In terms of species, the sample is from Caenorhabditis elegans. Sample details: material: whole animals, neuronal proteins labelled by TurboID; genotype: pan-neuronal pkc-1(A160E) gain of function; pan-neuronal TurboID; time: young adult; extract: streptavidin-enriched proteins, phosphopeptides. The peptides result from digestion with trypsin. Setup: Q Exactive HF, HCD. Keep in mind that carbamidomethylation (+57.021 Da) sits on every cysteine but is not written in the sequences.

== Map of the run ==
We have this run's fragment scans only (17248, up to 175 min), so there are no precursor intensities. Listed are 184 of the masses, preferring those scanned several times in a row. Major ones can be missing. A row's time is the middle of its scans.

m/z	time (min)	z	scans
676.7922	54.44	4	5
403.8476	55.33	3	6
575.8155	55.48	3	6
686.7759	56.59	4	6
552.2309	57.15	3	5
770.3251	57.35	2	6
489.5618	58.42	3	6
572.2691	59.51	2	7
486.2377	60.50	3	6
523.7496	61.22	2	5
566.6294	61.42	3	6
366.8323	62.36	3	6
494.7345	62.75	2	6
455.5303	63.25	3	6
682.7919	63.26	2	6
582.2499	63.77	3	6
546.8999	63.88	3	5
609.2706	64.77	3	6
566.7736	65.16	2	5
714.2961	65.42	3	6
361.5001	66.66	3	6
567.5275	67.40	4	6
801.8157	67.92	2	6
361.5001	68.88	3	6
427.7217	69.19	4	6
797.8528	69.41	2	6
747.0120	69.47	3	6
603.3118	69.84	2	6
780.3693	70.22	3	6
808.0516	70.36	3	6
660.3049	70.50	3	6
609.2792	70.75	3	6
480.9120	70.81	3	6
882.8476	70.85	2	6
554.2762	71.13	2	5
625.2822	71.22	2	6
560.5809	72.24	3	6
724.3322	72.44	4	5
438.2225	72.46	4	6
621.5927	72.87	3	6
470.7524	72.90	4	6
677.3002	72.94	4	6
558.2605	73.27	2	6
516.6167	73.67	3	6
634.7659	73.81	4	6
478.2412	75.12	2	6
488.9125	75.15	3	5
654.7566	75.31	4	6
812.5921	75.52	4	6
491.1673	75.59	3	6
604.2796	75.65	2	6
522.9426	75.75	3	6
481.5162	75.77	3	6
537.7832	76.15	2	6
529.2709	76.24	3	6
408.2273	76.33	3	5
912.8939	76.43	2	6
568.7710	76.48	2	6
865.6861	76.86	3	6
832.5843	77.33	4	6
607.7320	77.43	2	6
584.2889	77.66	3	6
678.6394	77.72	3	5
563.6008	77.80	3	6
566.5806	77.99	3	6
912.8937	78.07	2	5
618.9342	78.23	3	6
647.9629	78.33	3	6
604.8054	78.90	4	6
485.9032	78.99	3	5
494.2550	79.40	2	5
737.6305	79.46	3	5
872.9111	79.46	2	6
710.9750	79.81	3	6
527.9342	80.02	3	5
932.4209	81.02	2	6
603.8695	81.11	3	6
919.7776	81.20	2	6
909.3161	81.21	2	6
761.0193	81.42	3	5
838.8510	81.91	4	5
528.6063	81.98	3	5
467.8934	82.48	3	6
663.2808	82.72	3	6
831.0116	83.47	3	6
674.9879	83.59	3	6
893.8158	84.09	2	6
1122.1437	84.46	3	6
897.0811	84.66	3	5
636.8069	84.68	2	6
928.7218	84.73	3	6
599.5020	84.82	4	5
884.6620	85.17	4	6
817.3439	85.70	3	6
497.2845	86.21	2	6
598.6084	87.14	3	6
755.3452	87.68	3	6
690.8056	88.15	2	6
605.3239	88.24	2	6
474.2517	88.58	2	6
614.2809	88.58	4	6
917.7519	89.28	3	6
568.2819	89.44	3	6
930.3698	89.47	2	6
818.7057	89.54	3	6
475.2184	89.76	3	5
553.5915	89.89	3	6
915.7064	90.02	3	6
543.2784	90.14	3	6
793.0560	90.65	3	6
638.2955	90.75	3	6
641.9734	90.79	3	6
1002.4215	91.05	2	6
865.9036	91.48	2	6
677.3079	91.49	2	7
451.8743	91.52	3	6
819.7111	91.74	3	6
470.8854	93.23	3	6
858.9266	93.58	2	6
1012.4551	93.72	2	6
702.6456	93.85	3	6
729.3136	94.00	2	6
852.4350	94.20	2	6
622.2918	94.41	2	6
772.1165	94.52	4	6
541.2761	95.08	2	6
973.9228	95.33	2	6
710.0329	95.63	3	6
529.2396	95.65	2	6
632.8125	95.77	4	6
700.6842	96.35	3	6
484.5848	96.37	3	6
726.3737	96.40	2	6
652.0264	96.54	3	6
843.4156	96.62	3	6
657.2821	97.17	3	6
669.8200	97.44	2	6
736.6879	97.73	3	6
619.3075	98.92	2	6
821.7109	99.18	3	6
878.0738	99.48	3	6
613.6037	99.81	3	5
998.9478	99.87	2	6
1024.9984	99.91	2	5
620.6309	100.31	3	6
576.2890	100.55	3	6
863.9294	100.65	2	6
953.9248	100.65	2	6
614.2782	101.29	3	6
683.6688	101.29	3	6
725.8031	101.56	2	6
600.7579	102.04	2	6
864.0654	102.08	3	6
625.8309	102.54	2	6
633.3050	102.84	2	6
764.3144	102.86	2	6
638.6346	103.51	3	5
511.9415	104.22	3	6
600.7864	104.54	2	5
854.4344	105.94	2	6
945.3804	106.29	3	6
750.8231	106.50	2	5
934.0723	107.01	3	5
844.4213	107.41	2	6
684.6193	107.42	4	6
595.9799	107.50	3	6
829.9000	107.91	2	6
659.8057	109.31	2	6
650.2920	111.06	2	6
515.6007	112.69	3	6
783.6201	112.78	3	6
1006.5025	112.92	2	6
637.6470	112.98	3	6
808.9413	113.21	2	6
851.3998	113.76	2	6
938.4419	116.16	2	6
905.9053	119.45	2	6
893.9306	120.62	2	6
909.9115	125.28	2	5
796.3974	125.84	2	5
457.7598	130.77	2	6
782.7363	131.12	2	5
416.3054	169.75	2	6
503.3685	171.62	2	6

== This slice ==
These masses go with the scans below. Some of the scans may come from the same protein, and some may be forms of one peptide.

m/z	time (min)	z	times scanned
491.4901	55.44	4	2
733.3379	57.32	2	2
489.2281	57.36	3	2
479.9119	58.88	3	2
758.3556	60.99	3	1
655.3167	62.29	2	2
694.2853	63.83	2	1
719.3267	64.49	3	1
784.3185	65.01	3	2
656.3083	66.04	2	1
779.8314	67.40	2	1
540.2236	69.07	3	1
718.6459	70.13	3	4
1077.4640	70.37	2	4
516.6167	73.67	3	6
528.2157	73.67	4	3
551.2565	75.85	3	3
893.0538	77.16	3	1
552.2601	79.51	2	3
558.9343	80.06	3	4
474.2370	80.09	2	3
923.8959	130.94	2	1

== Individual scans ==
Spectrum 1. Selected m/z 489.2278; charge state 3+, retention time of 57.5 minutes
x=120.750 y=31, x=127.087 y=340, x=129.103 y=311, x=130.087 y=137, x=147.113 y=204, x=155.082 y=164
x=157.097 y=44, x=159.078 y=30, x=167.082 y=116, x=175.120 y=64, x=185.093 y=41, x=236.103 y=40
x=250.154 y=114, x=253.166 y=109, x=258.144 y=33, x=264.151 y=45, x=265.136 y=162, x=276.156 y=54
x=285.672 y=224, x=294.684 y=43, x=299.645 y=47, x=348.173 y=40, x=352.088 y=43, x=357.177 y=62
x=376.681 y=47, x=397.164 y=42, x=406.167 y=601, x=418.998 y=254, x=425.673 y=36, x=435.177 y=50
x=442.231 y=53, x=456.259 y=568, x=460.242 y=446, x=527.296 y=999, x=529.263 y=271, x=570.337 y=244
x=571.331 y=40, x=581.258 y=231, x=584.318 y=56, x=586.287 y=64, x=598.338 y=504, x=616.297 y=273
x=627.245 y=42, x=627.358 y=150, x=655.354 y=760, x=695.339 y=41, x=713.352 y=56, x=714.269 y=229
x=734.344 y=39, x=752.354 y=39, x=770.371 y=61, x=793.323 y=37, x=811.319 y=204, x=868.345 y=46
Candidate sequences:
#1 IRADAAGPSS(+79.97)PSEK, firm
Fragment assignments: 147.113 (y1); 276.156 (y2); 460.242 (y4); 627.245 (y5); 714.269 (y6); 811.319 (y7); 406.167 (y7++); 868.345 (y8); 456.259 (b4); 527.296 (b5); 264.151 (b5++); 598.338 (b6); 655.354 (b7); 129.103 (y1-H2O); 130.087 (y1-NH3); 258.144 (y2-H2O); 442.231 (y4-H2O); 529.263 (y5-H3PO4); 265.136 (y5-H3PO4++); 616.297 (y6-H3PO4); 713.352 (y7-H3PO4); 793.323 (y7-H2O); 357.177 (y7-H3PO4++); 397.164 (y7-H2O++); 770.371 (y8-H3PO4); 425.673 (y8-H2O++); 253.166 (b2-NH3); 127.087 (b2-NH3++); 570.337 (a6); 627.358 (a7); 155.082 (int GP); 157.097 (int PS-CO); 167.082 (int PS-H2O); 185.093 (int PS)

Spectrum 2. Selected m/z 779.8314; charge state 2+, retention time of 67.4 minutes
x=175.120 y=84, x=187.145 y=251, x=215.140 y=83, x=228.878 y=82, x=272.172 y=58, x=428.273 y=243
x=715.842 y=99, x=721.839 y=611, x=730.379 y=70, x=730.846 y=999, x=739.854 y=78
Candidate sequences:
#1 TLS(+79.97)SSMEEADRPR, speculative
#2 TLSS(+79.97)SMEEADRPR, speculative
#3 TLSSS(+79.97)MEEADRPR, speculative
Too few site-determining ions to place the modification firmly.
Fragment assignments (top candidate): 175.120 (y1); 272.172 (y2); 428.273 (y3); 215.140 (b2); 187.145 (a2); 730.846 (parent-H3PO4++)

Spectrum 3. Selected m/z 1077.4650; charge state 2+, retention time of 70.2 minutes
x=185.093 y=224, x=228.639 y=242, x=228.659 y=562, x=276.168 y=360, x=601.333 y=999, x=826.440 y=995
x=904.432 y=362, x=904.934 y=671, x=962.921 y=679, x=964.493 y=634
Candidate sequences:
#1 TEPSSNEELSSS(+79.97)PQPVETR, speculative
#2 TEPSSNEELS(+79.97)SSPQPVETR, speculative
#3 TEPSSNEELSS(+79.97)SPQPVETR, speculative
Too few site-determining ions to place the modification firmly.
Fragment assignments (top candidate): 276.168 (y2); 601.333 (y5); 826.440 (y7); 185.093 (int PS)

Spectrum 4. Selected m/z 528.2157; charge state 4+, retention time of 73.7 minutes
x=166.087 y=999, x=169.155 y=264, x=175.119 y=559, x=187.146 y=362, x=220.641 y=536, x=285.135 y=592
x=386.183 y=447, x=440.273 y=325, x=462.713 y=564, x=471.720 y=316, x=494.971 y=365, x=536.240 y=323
Candidate sequences:
#1 FHTLES(+79.97)DEEEEEDHKR, good
Fragment assignments: 175.119 (y1); 440.273 (y3); 220.641 (y3++); 471.720 (y7++); 536.240 (y8++); 285.135 (b2); 386.183 (b3); 462.713 (y7-H2O++)

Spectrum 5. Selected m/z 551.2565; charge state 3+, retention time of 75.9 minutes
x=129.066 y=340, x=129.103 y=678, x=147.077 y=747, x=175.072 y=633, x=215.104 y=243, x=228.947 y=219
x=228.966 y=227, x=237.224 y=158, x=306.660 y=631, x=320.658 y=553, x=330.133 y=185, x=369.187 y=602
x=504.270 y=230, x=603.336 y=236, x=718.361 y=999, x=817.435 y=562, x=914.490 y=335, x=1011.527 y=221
Candidate sequences:
#1 SSGKNS(+79.97)PPVDVDLEK, good
#2 S(+79.97)SGKNSPPVDVDLEK, speculative
Too few site-determining ions to place the modification firmly.
Fragment assignments (top candidate): 504.270 (y4); 603.336 (y5); 718.361 (y6); 817.435 (y7); 914.490 (y8); 1011.527 (y9); 175.072 (b2); 129.103 (y1-H2O); 320.658 (b7-H3PO4++); 369.187 (b8-H3PO4++); 147.077 (a2); 215.104 (int VD); 330.133 (int DVD)

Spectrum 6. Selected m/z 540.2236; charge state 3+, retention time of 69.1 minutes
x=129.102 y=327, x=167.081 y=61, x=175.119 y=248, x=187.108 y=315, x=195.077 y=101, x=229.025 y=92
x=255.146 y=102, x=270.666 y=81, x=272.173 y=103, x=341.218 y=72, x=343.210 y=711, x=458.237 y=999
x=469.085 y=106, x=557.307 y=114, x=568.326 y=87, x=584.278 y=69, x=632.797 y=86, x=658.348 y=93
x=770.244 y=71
Candidate sequences: no confident match

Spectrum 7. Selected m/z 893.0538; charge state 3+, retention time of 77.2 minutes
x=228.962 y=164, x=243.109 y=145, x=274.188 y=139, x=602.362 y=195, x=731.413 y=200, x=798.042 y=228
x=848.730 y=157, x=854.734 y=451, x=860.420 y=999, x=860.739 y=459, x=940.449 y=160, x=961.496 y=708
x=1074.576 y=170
Candidate sequences:
#1 STSQNS(+79.97)NTDKTDDELTEEEKAVR, speculative
#2 STS(+79.97)QNSNTDKTDDELTEEEKAVR, speculative
#3 S(+79.97)TSQNSNTDKTDDELTEEEKAVR, speculative
#4 ST(+79.97)SQNSNTDKTDDELTEEEKAVR, speculative
Too few site-determining ions to place the modification firmly.
Fragment assignments (top candidate): 274.188 (y2); 602.362 (y5); 961.496 (y8); 1074.576 (y9)

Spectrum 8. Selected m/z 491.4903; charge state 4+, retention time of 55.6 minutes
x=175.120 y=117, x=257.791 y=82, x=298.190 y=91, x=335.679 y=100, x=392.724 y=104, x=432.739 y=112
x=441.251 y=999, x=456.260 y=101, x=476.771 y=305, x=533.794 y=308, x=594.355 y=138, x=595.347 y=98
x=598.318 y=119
Candidate sequences:
#1 KGS(+79.97)KATDENAPATRPPSR, tentative
#2 KGSKAT(+79.97)DENAPATRPPSR, speculative
Too few site-determining ions to place the modification firmly.
Fragment assignments (top candidate): 175.120 (y1); 456.260 (y4); 392.724 (y7++); 441.251 (y8++); 476.771 (y9++); 533.794 (y10++); 598.318 (y11++); 594.355 (y5-H2O); 432.739 (y8-NH3++); 335.679 (b7-H3PO4++)

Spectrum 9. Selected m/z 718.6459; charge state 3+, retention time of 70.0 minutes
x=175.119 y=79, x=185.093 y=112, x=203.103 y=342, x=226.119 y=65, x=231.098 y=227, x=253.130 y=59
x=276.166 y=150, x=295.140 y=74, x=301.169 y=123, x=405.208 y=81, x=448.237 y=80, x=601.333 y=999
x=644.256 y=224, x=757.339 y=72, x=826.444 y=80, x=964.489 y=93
Candidate sequences:
#1 TEPSSNEELSSS(+79.97)PQPVETR, fair
#2 TEPSSNEELSS(+79.97)SPQPVETR, speculative
#3 TEPSSNEELS(+79.97)SSPQPVETR, speculative
Too few site-determining ions to place the modification firmly.
Fragment assignments (top candidate): 175.119 (y1); 276.166 (y2); 405.208 (y3); 601.333 (y5); 301.169 (y5++); 826.444 (y7); 231.098 (b2); 448.237 (y8-H3PO4++); 203.103 (a2); 185.093 (int PS); 226.119 (int PQ); 644.256 (int PSSNEE)

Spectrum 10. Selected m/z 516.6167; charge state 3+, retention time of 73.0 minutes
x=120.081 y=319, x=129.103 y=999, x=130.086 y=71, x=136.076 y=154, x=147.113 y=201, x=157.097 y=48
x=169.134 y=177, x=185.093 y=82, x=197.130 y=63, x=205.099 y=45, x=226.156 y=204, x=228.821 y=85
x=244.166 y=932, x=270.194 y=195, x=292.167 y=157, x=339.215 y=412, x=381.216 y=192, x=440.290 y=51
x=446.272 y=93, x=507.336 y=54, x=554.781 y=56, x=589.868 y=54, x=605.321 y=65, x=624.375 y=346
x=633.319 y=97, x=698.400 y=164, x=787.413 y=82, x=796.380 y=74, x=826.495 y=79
Candidate sequences:
#1 RLS(+79.97)PVYKPSPVPK, firm
Fragment assignments: 147.113 (y1); 244.166 (y2); 440.290 (y4); 624.375 (y6); 270.194 (b2); 633.319 (b5); 796.380 (b6); 554.781 (b9++); 129.103 (y1-H2O); 130.086 (y1-NH3); 226.156 (y2-H2O); 339.215 (b3-H3PO4); 698.400 (b6-H3PO4); 826.495 (b7-H3PO4); 605.321 (a5); 157.097 (int PS-CO); 169.134 (int PV-CO); 185.093 (int PS); 197.130 (int PV); 292.167 (int YK); 381.216 (int PSPV); 136.076 (immonium Y)

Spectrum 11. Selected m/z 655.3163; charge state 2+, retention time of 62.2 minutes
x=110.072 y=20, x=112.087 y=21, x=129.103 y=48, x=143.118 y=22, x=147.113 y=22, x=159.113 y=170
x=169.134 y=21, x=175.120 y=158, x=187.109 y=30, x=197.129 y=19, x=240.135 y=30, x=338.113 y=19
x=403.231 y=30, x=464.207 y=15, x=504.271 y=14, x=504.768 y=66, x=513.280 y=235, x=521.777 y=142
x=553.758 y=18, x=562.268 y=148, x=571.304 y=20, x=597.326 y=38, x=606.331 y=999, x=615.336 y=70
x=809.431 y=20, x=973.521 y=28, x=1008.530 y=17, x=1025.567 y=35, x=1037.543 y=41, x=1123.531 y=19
Candidate sequences:
#1 SVPVSRNS(+79.97)LDR, tentative
#2 SVPVS(+79.97)RNSLDR, tentative
Too few site-determining ions to place the modification firmly.
Fragment assignments (top candidate): 175.120 (y1); 403.231 (y3); 464.207 (y7++); 1123.531 (y9); 562.268 (y9++); 187.109 (b2); 513.280 (y9-H3PO4++); 553.758 (y9-NH3++); 809.431 (b8-H3PO4); 1037.543 (b10-H3PO4); 159.113 (a2); 606.331 (parent-H3PO4++); 169.134 (int VP-CO); 197.129 (int VP); 112.087 (immonium R-NH3)

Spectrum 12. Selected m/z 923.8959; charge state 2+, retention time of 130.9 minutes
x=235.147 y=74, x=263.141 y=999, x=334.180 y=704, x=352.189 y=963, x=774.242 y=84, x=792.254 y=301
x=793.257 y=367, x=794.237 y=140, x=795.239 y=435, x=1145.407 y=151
Candidate sequences: not identified

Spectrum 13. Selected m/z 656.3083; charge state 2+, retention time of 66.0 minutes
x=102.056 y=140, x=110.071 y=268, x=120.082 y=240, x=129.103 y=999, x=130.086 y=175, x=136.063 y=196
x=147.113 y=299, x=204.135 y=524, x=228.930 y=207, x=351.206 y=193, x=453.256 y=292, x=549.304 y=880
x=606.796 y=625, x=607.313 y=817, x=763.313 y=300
Candidate sequences:
#1 LRNS(+79.97)PDPTFGK, firm
Fragment assignments: 147.113 (y1); 204.135 (y2); 351.206 (y3); 549.304 (y5); 763.313 (b6); 129.103 (y1-H2O); 130.086 (y1-NH3); 453.256 (b4-H3PO4); 120.082 (immonium F)

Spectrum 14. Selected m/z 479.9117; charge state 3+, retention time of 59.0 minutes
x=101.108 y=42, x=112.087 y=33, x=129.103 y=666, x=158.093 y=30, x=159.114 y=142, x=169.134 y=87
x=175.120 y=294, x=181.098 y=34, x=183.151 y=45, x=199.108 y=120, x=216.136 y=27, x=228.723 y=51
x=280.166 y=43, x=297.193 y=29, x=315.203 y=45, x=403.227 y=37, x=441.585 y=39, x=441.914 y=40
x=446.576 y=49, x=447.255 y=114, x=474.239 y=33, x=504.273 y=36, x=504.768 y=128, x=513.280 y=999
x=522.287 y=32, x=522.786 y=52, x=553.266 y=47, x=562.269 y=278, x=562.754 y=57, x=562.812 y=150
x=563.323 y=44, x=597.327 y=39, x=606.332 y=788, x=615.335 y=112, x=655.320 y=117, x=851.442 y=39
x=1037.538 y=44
Candidate sequences:
#1 KSVPVSRNS(+79.97)LDR, tentative
#2 KSVPVS(+79.97)RNSLDR, speculative
Too few site-determining ions to place the modification firmly.
Fragment assignments (top candidate): 175.120 (y1); 403.227 (y3); 562.269 (y9++); 655.320 (y11++); 216.136 (b2); 315.203 (b3); 158.093 (y1-NH3); 513.280 (y9-H3PO4++); 553.266 (y9-H2O++); 562.812 (y10-H3PO4++); 606.332 (y11-H3PO4++); 199.108 (b2-NH3); 297.193 (b3-H2O); 101.108 (a1); 447.255 (parent-H3PO4+++); 474.239 (parent-NH3+++); 112.087 (immonium R-NH3)

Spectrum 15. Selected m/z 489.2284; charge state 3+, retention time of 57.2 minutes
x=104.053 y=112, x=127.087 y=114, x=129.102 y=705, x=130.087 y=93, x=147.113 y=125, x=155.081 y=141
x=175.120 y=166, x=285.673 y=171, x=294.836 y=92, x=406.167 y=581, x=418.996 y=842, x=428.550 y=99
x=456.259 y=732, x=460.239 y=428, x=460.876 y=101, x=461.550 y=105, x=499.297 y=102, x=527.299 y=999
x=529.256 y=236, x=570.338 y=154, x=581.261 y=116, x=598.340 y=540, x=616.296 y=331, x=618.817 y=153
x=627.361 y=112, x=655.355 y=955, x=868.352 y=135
The same precursor as scan 1 and at about the same time. Shared peaks include that scan's b4, b5, b6, b7, y1, y4, y7++ and y8.
Candidate sequences:
#1 IRADAAGPSS(+79.97)PSEK, good
#2 IRADAAGPS(+79.97)SPSEK, speculative
Too few site-determining ions to place the modification firmly.
Fragment assignments (top candidate): 147.113 (y1); 460.239 (y4); 406.167 (y7++); 868.352 (y8); 456.259 (b4); 527.299 (b5); 598.340 (b6); 655.355 (b7); 129.102 (y1-H2O); 130.087 (y1-NH3); 529.256 (y5-H3PO4); 616.296 (y6-H3PO4); 127.087 (b2-NH3++); 499.297 (a5); 570.338 (a6); 627.361 (a7); 155.081 (int GP)

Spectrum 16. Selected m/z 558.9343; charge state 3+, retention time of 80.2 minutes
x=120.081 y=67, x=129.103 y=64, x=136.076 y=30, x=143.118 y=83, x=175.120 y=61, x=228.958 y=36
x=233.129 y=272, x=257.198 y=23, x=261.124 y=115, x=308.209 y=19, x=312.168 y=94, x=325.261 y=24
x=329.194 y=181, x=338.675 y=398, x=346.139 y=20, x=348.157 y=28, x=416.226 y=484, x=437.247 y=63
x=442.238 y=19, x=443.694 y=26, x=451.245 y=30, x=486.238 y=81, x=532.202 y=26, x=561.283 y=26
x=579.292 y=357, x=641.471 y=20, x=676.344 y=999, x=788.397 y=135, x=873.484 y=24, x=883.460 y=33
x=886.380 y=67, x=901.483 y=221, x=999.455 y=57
Candidate sequences:
#1 KKS(+79.97)FEEGLPYSPGR, firm
Fragment assignments: 175.120 (y1); 329.194 (y3); 416.226 (y4); 579.292 (y5); 676.344 (y6); 338.675 (y6++); 257.198 (b2); 129.103 (b2++); 886.380 (b7); 443.694 (b7++); 999.455 (b8); 312.168 (y3-NH3); 561.283 (y5-H2O); 788.397 (b7-H3PO4); 901.483 (b8-H3PO4); 451.245 (b8-H3PO4++); 233.129 (int PY-CO); 261.124 (int PY); 348.157 (int PYS); 120.081 (immonium F); 136.076 (immonium Y)

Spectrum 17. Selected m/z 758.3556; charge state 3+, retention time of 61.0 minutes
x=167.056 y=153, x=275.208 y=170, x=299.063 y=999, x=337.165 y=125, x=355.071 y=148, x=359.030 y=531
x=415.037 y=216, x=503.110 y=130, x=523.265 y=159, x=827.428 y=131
Candidate sequences:
#1 AAGHSVPAPRDS(+79.97)TEDEAAGVKK, speculative
#2 AAGHSVPAPRDST(+79.97)EDEAAGVKK, speculative
Too few site-determining ions to place the modification firmly.
Fragment assignments (top candidate): 275.208 (y2); 337.165 (b4); 523.265 (b6)

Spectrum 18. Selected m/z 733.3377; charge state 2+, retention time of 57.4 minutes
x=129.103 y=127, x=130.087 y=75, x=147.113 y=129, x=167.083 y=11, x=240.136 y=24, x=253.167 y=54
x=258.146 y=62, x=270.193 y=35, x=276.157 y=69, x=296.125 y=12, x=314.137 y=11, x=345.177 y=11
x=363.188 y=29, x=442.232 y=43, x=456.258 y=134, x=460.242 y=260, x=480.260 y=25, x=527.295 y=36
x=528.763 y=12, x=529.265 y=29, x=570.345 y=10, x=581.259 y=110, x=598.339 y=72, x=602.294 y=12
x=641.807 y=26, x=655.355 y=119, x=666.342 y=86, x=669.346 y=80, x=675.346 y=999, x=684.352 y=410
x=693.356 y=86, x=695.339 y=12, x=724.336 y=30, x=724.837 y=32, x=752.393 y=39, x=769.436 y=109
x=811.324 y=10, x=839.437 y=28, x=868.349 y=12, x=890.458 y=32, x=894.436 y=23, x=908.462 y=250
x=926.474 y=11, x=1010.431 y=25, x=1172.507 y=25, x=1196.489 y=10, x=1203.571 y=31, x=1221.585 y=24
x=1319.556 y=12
The same neutral mass as scan 1, in a different charge state and at about the same time. Recurring here: scan 1's b5, b6, b7, y1, y2, y4, y7 and y8.
Candidate sequences:
#1 IRADAAGPSS(+79.97)PSEK, firm
Fragment assignments: 147.113 (y1); 276.157 (y2); 363.188 (y3); 460.242 (y4); 811.324 (y7); 868.349 (y8); 1010.431 (y10); 1196.489 (y12); 270.193 (b2); 456.258 (b4); 527.295 (b5); 598.339 (b6); 655.355 (b7); 839.437 (b9); 1319.556 (b13); 129.103 (y1-H2O); 130.087 (y1-NH3); 258.146 (y2-H2O); 345.177 (y3-H2O); 442.232 (y4-H2O); 529.265 (y5-H3PO4); 253.167 (b2-NH3); 908.462 (b10-H3PO4); 1172.507 (b12-H2O); 1221.585 (b13-H3PO4); 684.352 (parent-H3PO4++); 724.336 (parent-H2O++); 296.125 (int PSE-H2O); 314.137 (int PSE); 724.837 (parent-H2O++ 13C)

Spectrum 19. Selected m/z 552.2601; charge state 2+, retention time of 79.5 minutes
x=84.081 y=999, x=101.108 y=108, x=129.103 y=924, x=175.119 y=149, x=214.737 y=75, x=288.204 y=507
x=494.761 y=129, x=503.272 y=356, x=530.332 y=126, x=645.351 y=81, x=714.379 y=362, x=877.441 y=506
Candidate sequences:
#1 KYS(+79.97)DLEIR, firm
Fragment assignments: 175.119 (y1); 288.204 (y2); 530.332 (y4); 645.351 (y5); 714.379 (y6-H3PO4); 877.441 (y7-H3PO4); 101.108 (a1); 503.272 (parent-H3PO4++); 84.081 (immonium K-NH3)

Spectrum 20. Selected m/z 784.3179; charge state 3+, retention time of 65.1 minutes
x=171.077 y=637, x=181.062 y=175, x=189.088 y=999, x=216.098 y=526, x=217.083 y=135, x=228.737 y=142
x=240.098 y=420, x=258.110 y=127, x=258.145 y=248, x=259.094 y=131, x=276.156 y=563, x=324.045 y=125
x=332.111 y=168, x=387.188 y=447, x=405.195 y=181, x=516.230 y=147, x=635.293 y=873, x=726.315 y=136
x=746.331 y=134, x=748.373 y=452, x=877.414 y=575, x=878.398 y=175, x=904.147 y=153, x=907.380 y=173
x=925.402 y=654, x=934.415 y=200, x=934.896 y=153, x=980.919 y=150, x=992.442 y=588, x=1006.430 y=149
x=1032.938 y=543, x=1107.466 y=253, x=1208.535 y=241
Candidate sequences:
#1 STSQNS(+79.97)NTDKTDDELTEEEK, fair
#2 STSQNSNT(+79.97)DKTDDELTEEEK, speculative
Too few site-determining ions to place the modification firmly.
Fragment assignments (top candidate): 276.156 (y2); 405.195 (y3); 635.293 (y5); 748.373 (y6); 877.414 (y7); 992.442 (y8); 1107.466 (y9); 1208.535 (y10); 726.315 (y12++); 189.088 (b2); 258.145 (y2-H2O); 387.188 (y3-H2O); 516.230 (y4-H2O); 925.402 (y16-H3PO4++); 1032.938 (y18-H3PO4++); 171.077 (b2-H2O); 258.110 (b3-H2O); 216.098 (int SQ); 217.083 (int TD); 259.094 (int EE); 332.111 (int TDD)

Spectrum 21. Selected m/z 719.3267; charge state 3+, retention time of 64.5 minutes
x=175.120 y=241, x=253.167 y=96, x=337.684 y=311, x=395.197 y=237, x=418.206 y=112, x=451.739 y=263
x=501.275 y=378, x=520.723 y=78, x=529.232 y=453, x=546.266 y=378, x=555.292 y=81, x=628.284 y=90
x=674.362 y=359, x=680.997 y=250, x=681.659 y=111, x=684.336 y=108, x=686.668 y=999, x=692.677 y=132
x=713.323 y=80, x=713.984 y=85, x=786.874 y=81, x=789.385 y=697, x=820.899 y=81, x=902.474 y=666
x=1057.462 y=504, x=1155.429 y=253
Candidate sequences:
#1 LRSES(+79.97)ESGNDVLDKQNER, tentative
#2 LRSESES(+79.97)GNDVLDKQNER, speculative
#3 LRS(+79.97)ESESGNDVLDKQNER, speculative
Too few site-determining ions to place the modification firmly.
Fragment assignments (top candidate): 175.120 (y1); 418.206 (y3); 546.266 (y4); 674.362 (y5); 337.684 (y5++); 789.385 (y6); 395.197 (y6++); 902.474 (y7); 451.739 (y7++); 501.275 (y8++); 1155.429 (b10); 786.874 (y14-H3PO4++); 253.167 (b2-NH3); 555.292 (b5-H3PO4); 684.336 (b6-H3PO4); 1057.462 (b10-H3PO4); 820.899 (b15-H3PO4++); 686.668 (parent-H3PO4+++); 713.323 (parent-H2O+++)

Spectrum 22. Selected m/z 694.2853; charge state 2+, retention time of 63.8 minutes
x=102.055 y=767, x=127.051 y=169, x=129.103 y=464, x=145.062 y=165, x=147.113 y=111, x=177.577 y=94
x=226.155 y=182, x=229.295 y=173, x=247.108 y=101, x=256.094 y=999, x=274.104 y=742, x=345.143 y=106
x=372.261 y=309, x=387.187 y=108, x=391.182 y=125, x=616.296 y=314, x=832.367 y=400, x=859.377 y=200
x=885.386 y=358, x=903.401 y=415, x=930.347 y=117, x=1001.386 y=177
Candidate sequences:
#1 GSEIAGDTS(+79.97)VDEK, tentative
#2 GSEIAGDT(+79.97)SVDEK, tentative
Too few site-determining ions to place the modification firmly.
Fragment assignments (top candidate): 147.113 (y1); 391.182 (y3); 930.347 (y8); 1001.386 (y9); 145.062 (b2); 274.104 (b3); 387.187 (b4); 129.103 (y1-H2O); 832.367 (y8-H3PO4); 903.401 (y9-H3PO4); 127.051 (b2-H2O); 256.094 (b3-H2O); 345.143 (int AGDT); 102.055 (immonium E)

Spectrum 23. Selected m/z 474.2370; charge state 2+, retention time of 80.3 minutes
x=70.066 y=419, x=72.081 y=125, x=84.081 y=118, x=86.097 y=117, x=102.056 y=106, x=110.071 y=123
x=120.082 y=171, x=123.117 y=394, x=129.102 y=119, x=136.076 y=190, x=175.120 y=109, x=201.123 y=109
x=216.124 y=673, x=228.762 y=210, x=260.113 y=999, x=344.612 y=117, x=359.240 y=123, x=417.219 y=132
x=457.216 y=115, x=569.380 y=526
Candidate sequences: no reliable match

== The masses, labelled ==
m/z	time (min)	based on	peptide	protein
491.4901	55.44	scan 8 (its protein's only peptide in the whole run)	KGS(+79.97)KATDENAPATRPPSR (site uncertain)	cfap-36 (rests on one peptide)
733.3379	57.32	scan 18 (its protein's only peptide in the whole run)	IRADAAGPSS(+79.97)PSEK	C06E1.9 (rests on one peptide)
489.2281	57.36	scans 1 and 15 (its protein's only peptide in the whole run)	IRADAAGPSS(+79.97)PSEK	C06E1.9 (rests on one peptide)
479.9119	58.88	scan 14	KSVPVSRNS(+79.97)LDR (site uncertain)	ifg-1
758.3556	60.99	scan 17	AAGHSVPAPRDS(+79.97)TEDEAAGVKK (only a guess)	iffb-1, if the peptide is right
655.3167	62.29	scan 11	SVPVSRNS(+79.97)LDR (site uncertain)	ifg-1
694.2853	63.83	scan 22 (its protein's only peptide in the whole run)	GSEIAGDTS(+79.97)VDEK (site uncertain)	sars-1 (rests on one peptide)
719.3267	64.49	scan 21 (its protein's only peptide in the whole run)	LRSES(+79.97)ESGNDVLDKQNER (site uncertain)	rund-1 (rests on one peptide)
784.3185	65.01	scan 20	STSQNS(+79.97)NTDKTDDELTEEEK (site uncertain)	ifg-1
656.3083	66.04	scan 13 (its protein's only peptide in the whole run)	LRNS(+79.97)PDPTFGK	C2 DOCK-type domain-containing protein (Q20487) (rests on one peptide)
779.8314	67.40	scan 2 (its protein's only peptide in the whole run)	TLS(+79.97)SSMEEADRPR (site uncertain)	ZK1073.1 (rests on one peptide)
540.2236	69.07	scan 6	unknown	-
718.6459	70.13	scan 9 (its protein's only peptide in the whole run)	TEPSSNEELSSS(+79.97)PQPVETR (site uncertain)	BEN domain-containing protein (G5EE62) (rests on one peptide)
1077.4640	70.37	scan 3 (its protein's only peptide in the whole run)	TEPSSNEELSSS(+79.97)PQPVETR (only a guess)	BEN domain-containing protein (G5EE62), if the peptide is right (rests on one peptide)
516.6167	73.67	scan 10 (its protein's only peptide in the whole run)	RLS(+79.97)PVYKPSPVPK	lem-2 (rests on one peptide)
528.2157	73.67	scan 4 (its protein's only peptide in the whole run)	FHTLES(+79.97)DEEEEEDHKR	teg-1 (rests on one peptide)
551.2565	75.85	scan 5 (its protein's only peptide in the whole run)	SSGKNS(+79.97)PPVDVDLEK (site uncertain)	tbc-3 (rests on one peptide)
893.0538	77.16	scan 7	STSQNS(+79.97)NTDKTDDELTEEEKAVR (only a guess)	ifg-1, if the peptide is right
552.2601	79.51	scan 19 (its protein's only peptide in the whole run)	KYS(+79.97)DLEIR	G-protein coupled receptors family 1 profile domain-containing protein (A0A486WXM4) (rests on one peptide)
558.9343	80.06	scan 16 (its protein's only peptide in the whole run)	KKS(+79.97)FEEGLPYSPGR	EIF3k (Q9U367) (rests on one peptide)
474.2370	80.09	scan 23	unknown	-
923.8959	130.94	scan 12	unknown	-

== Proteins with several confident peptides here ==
- Scans 11, 14 and 20: 3 peptides of MIF4G domain-containing protein (ifg-1, A0A486WX07). These scans cover residues 807-818 and 924-943 of its 1160 residues. Scan 7 may belong here too.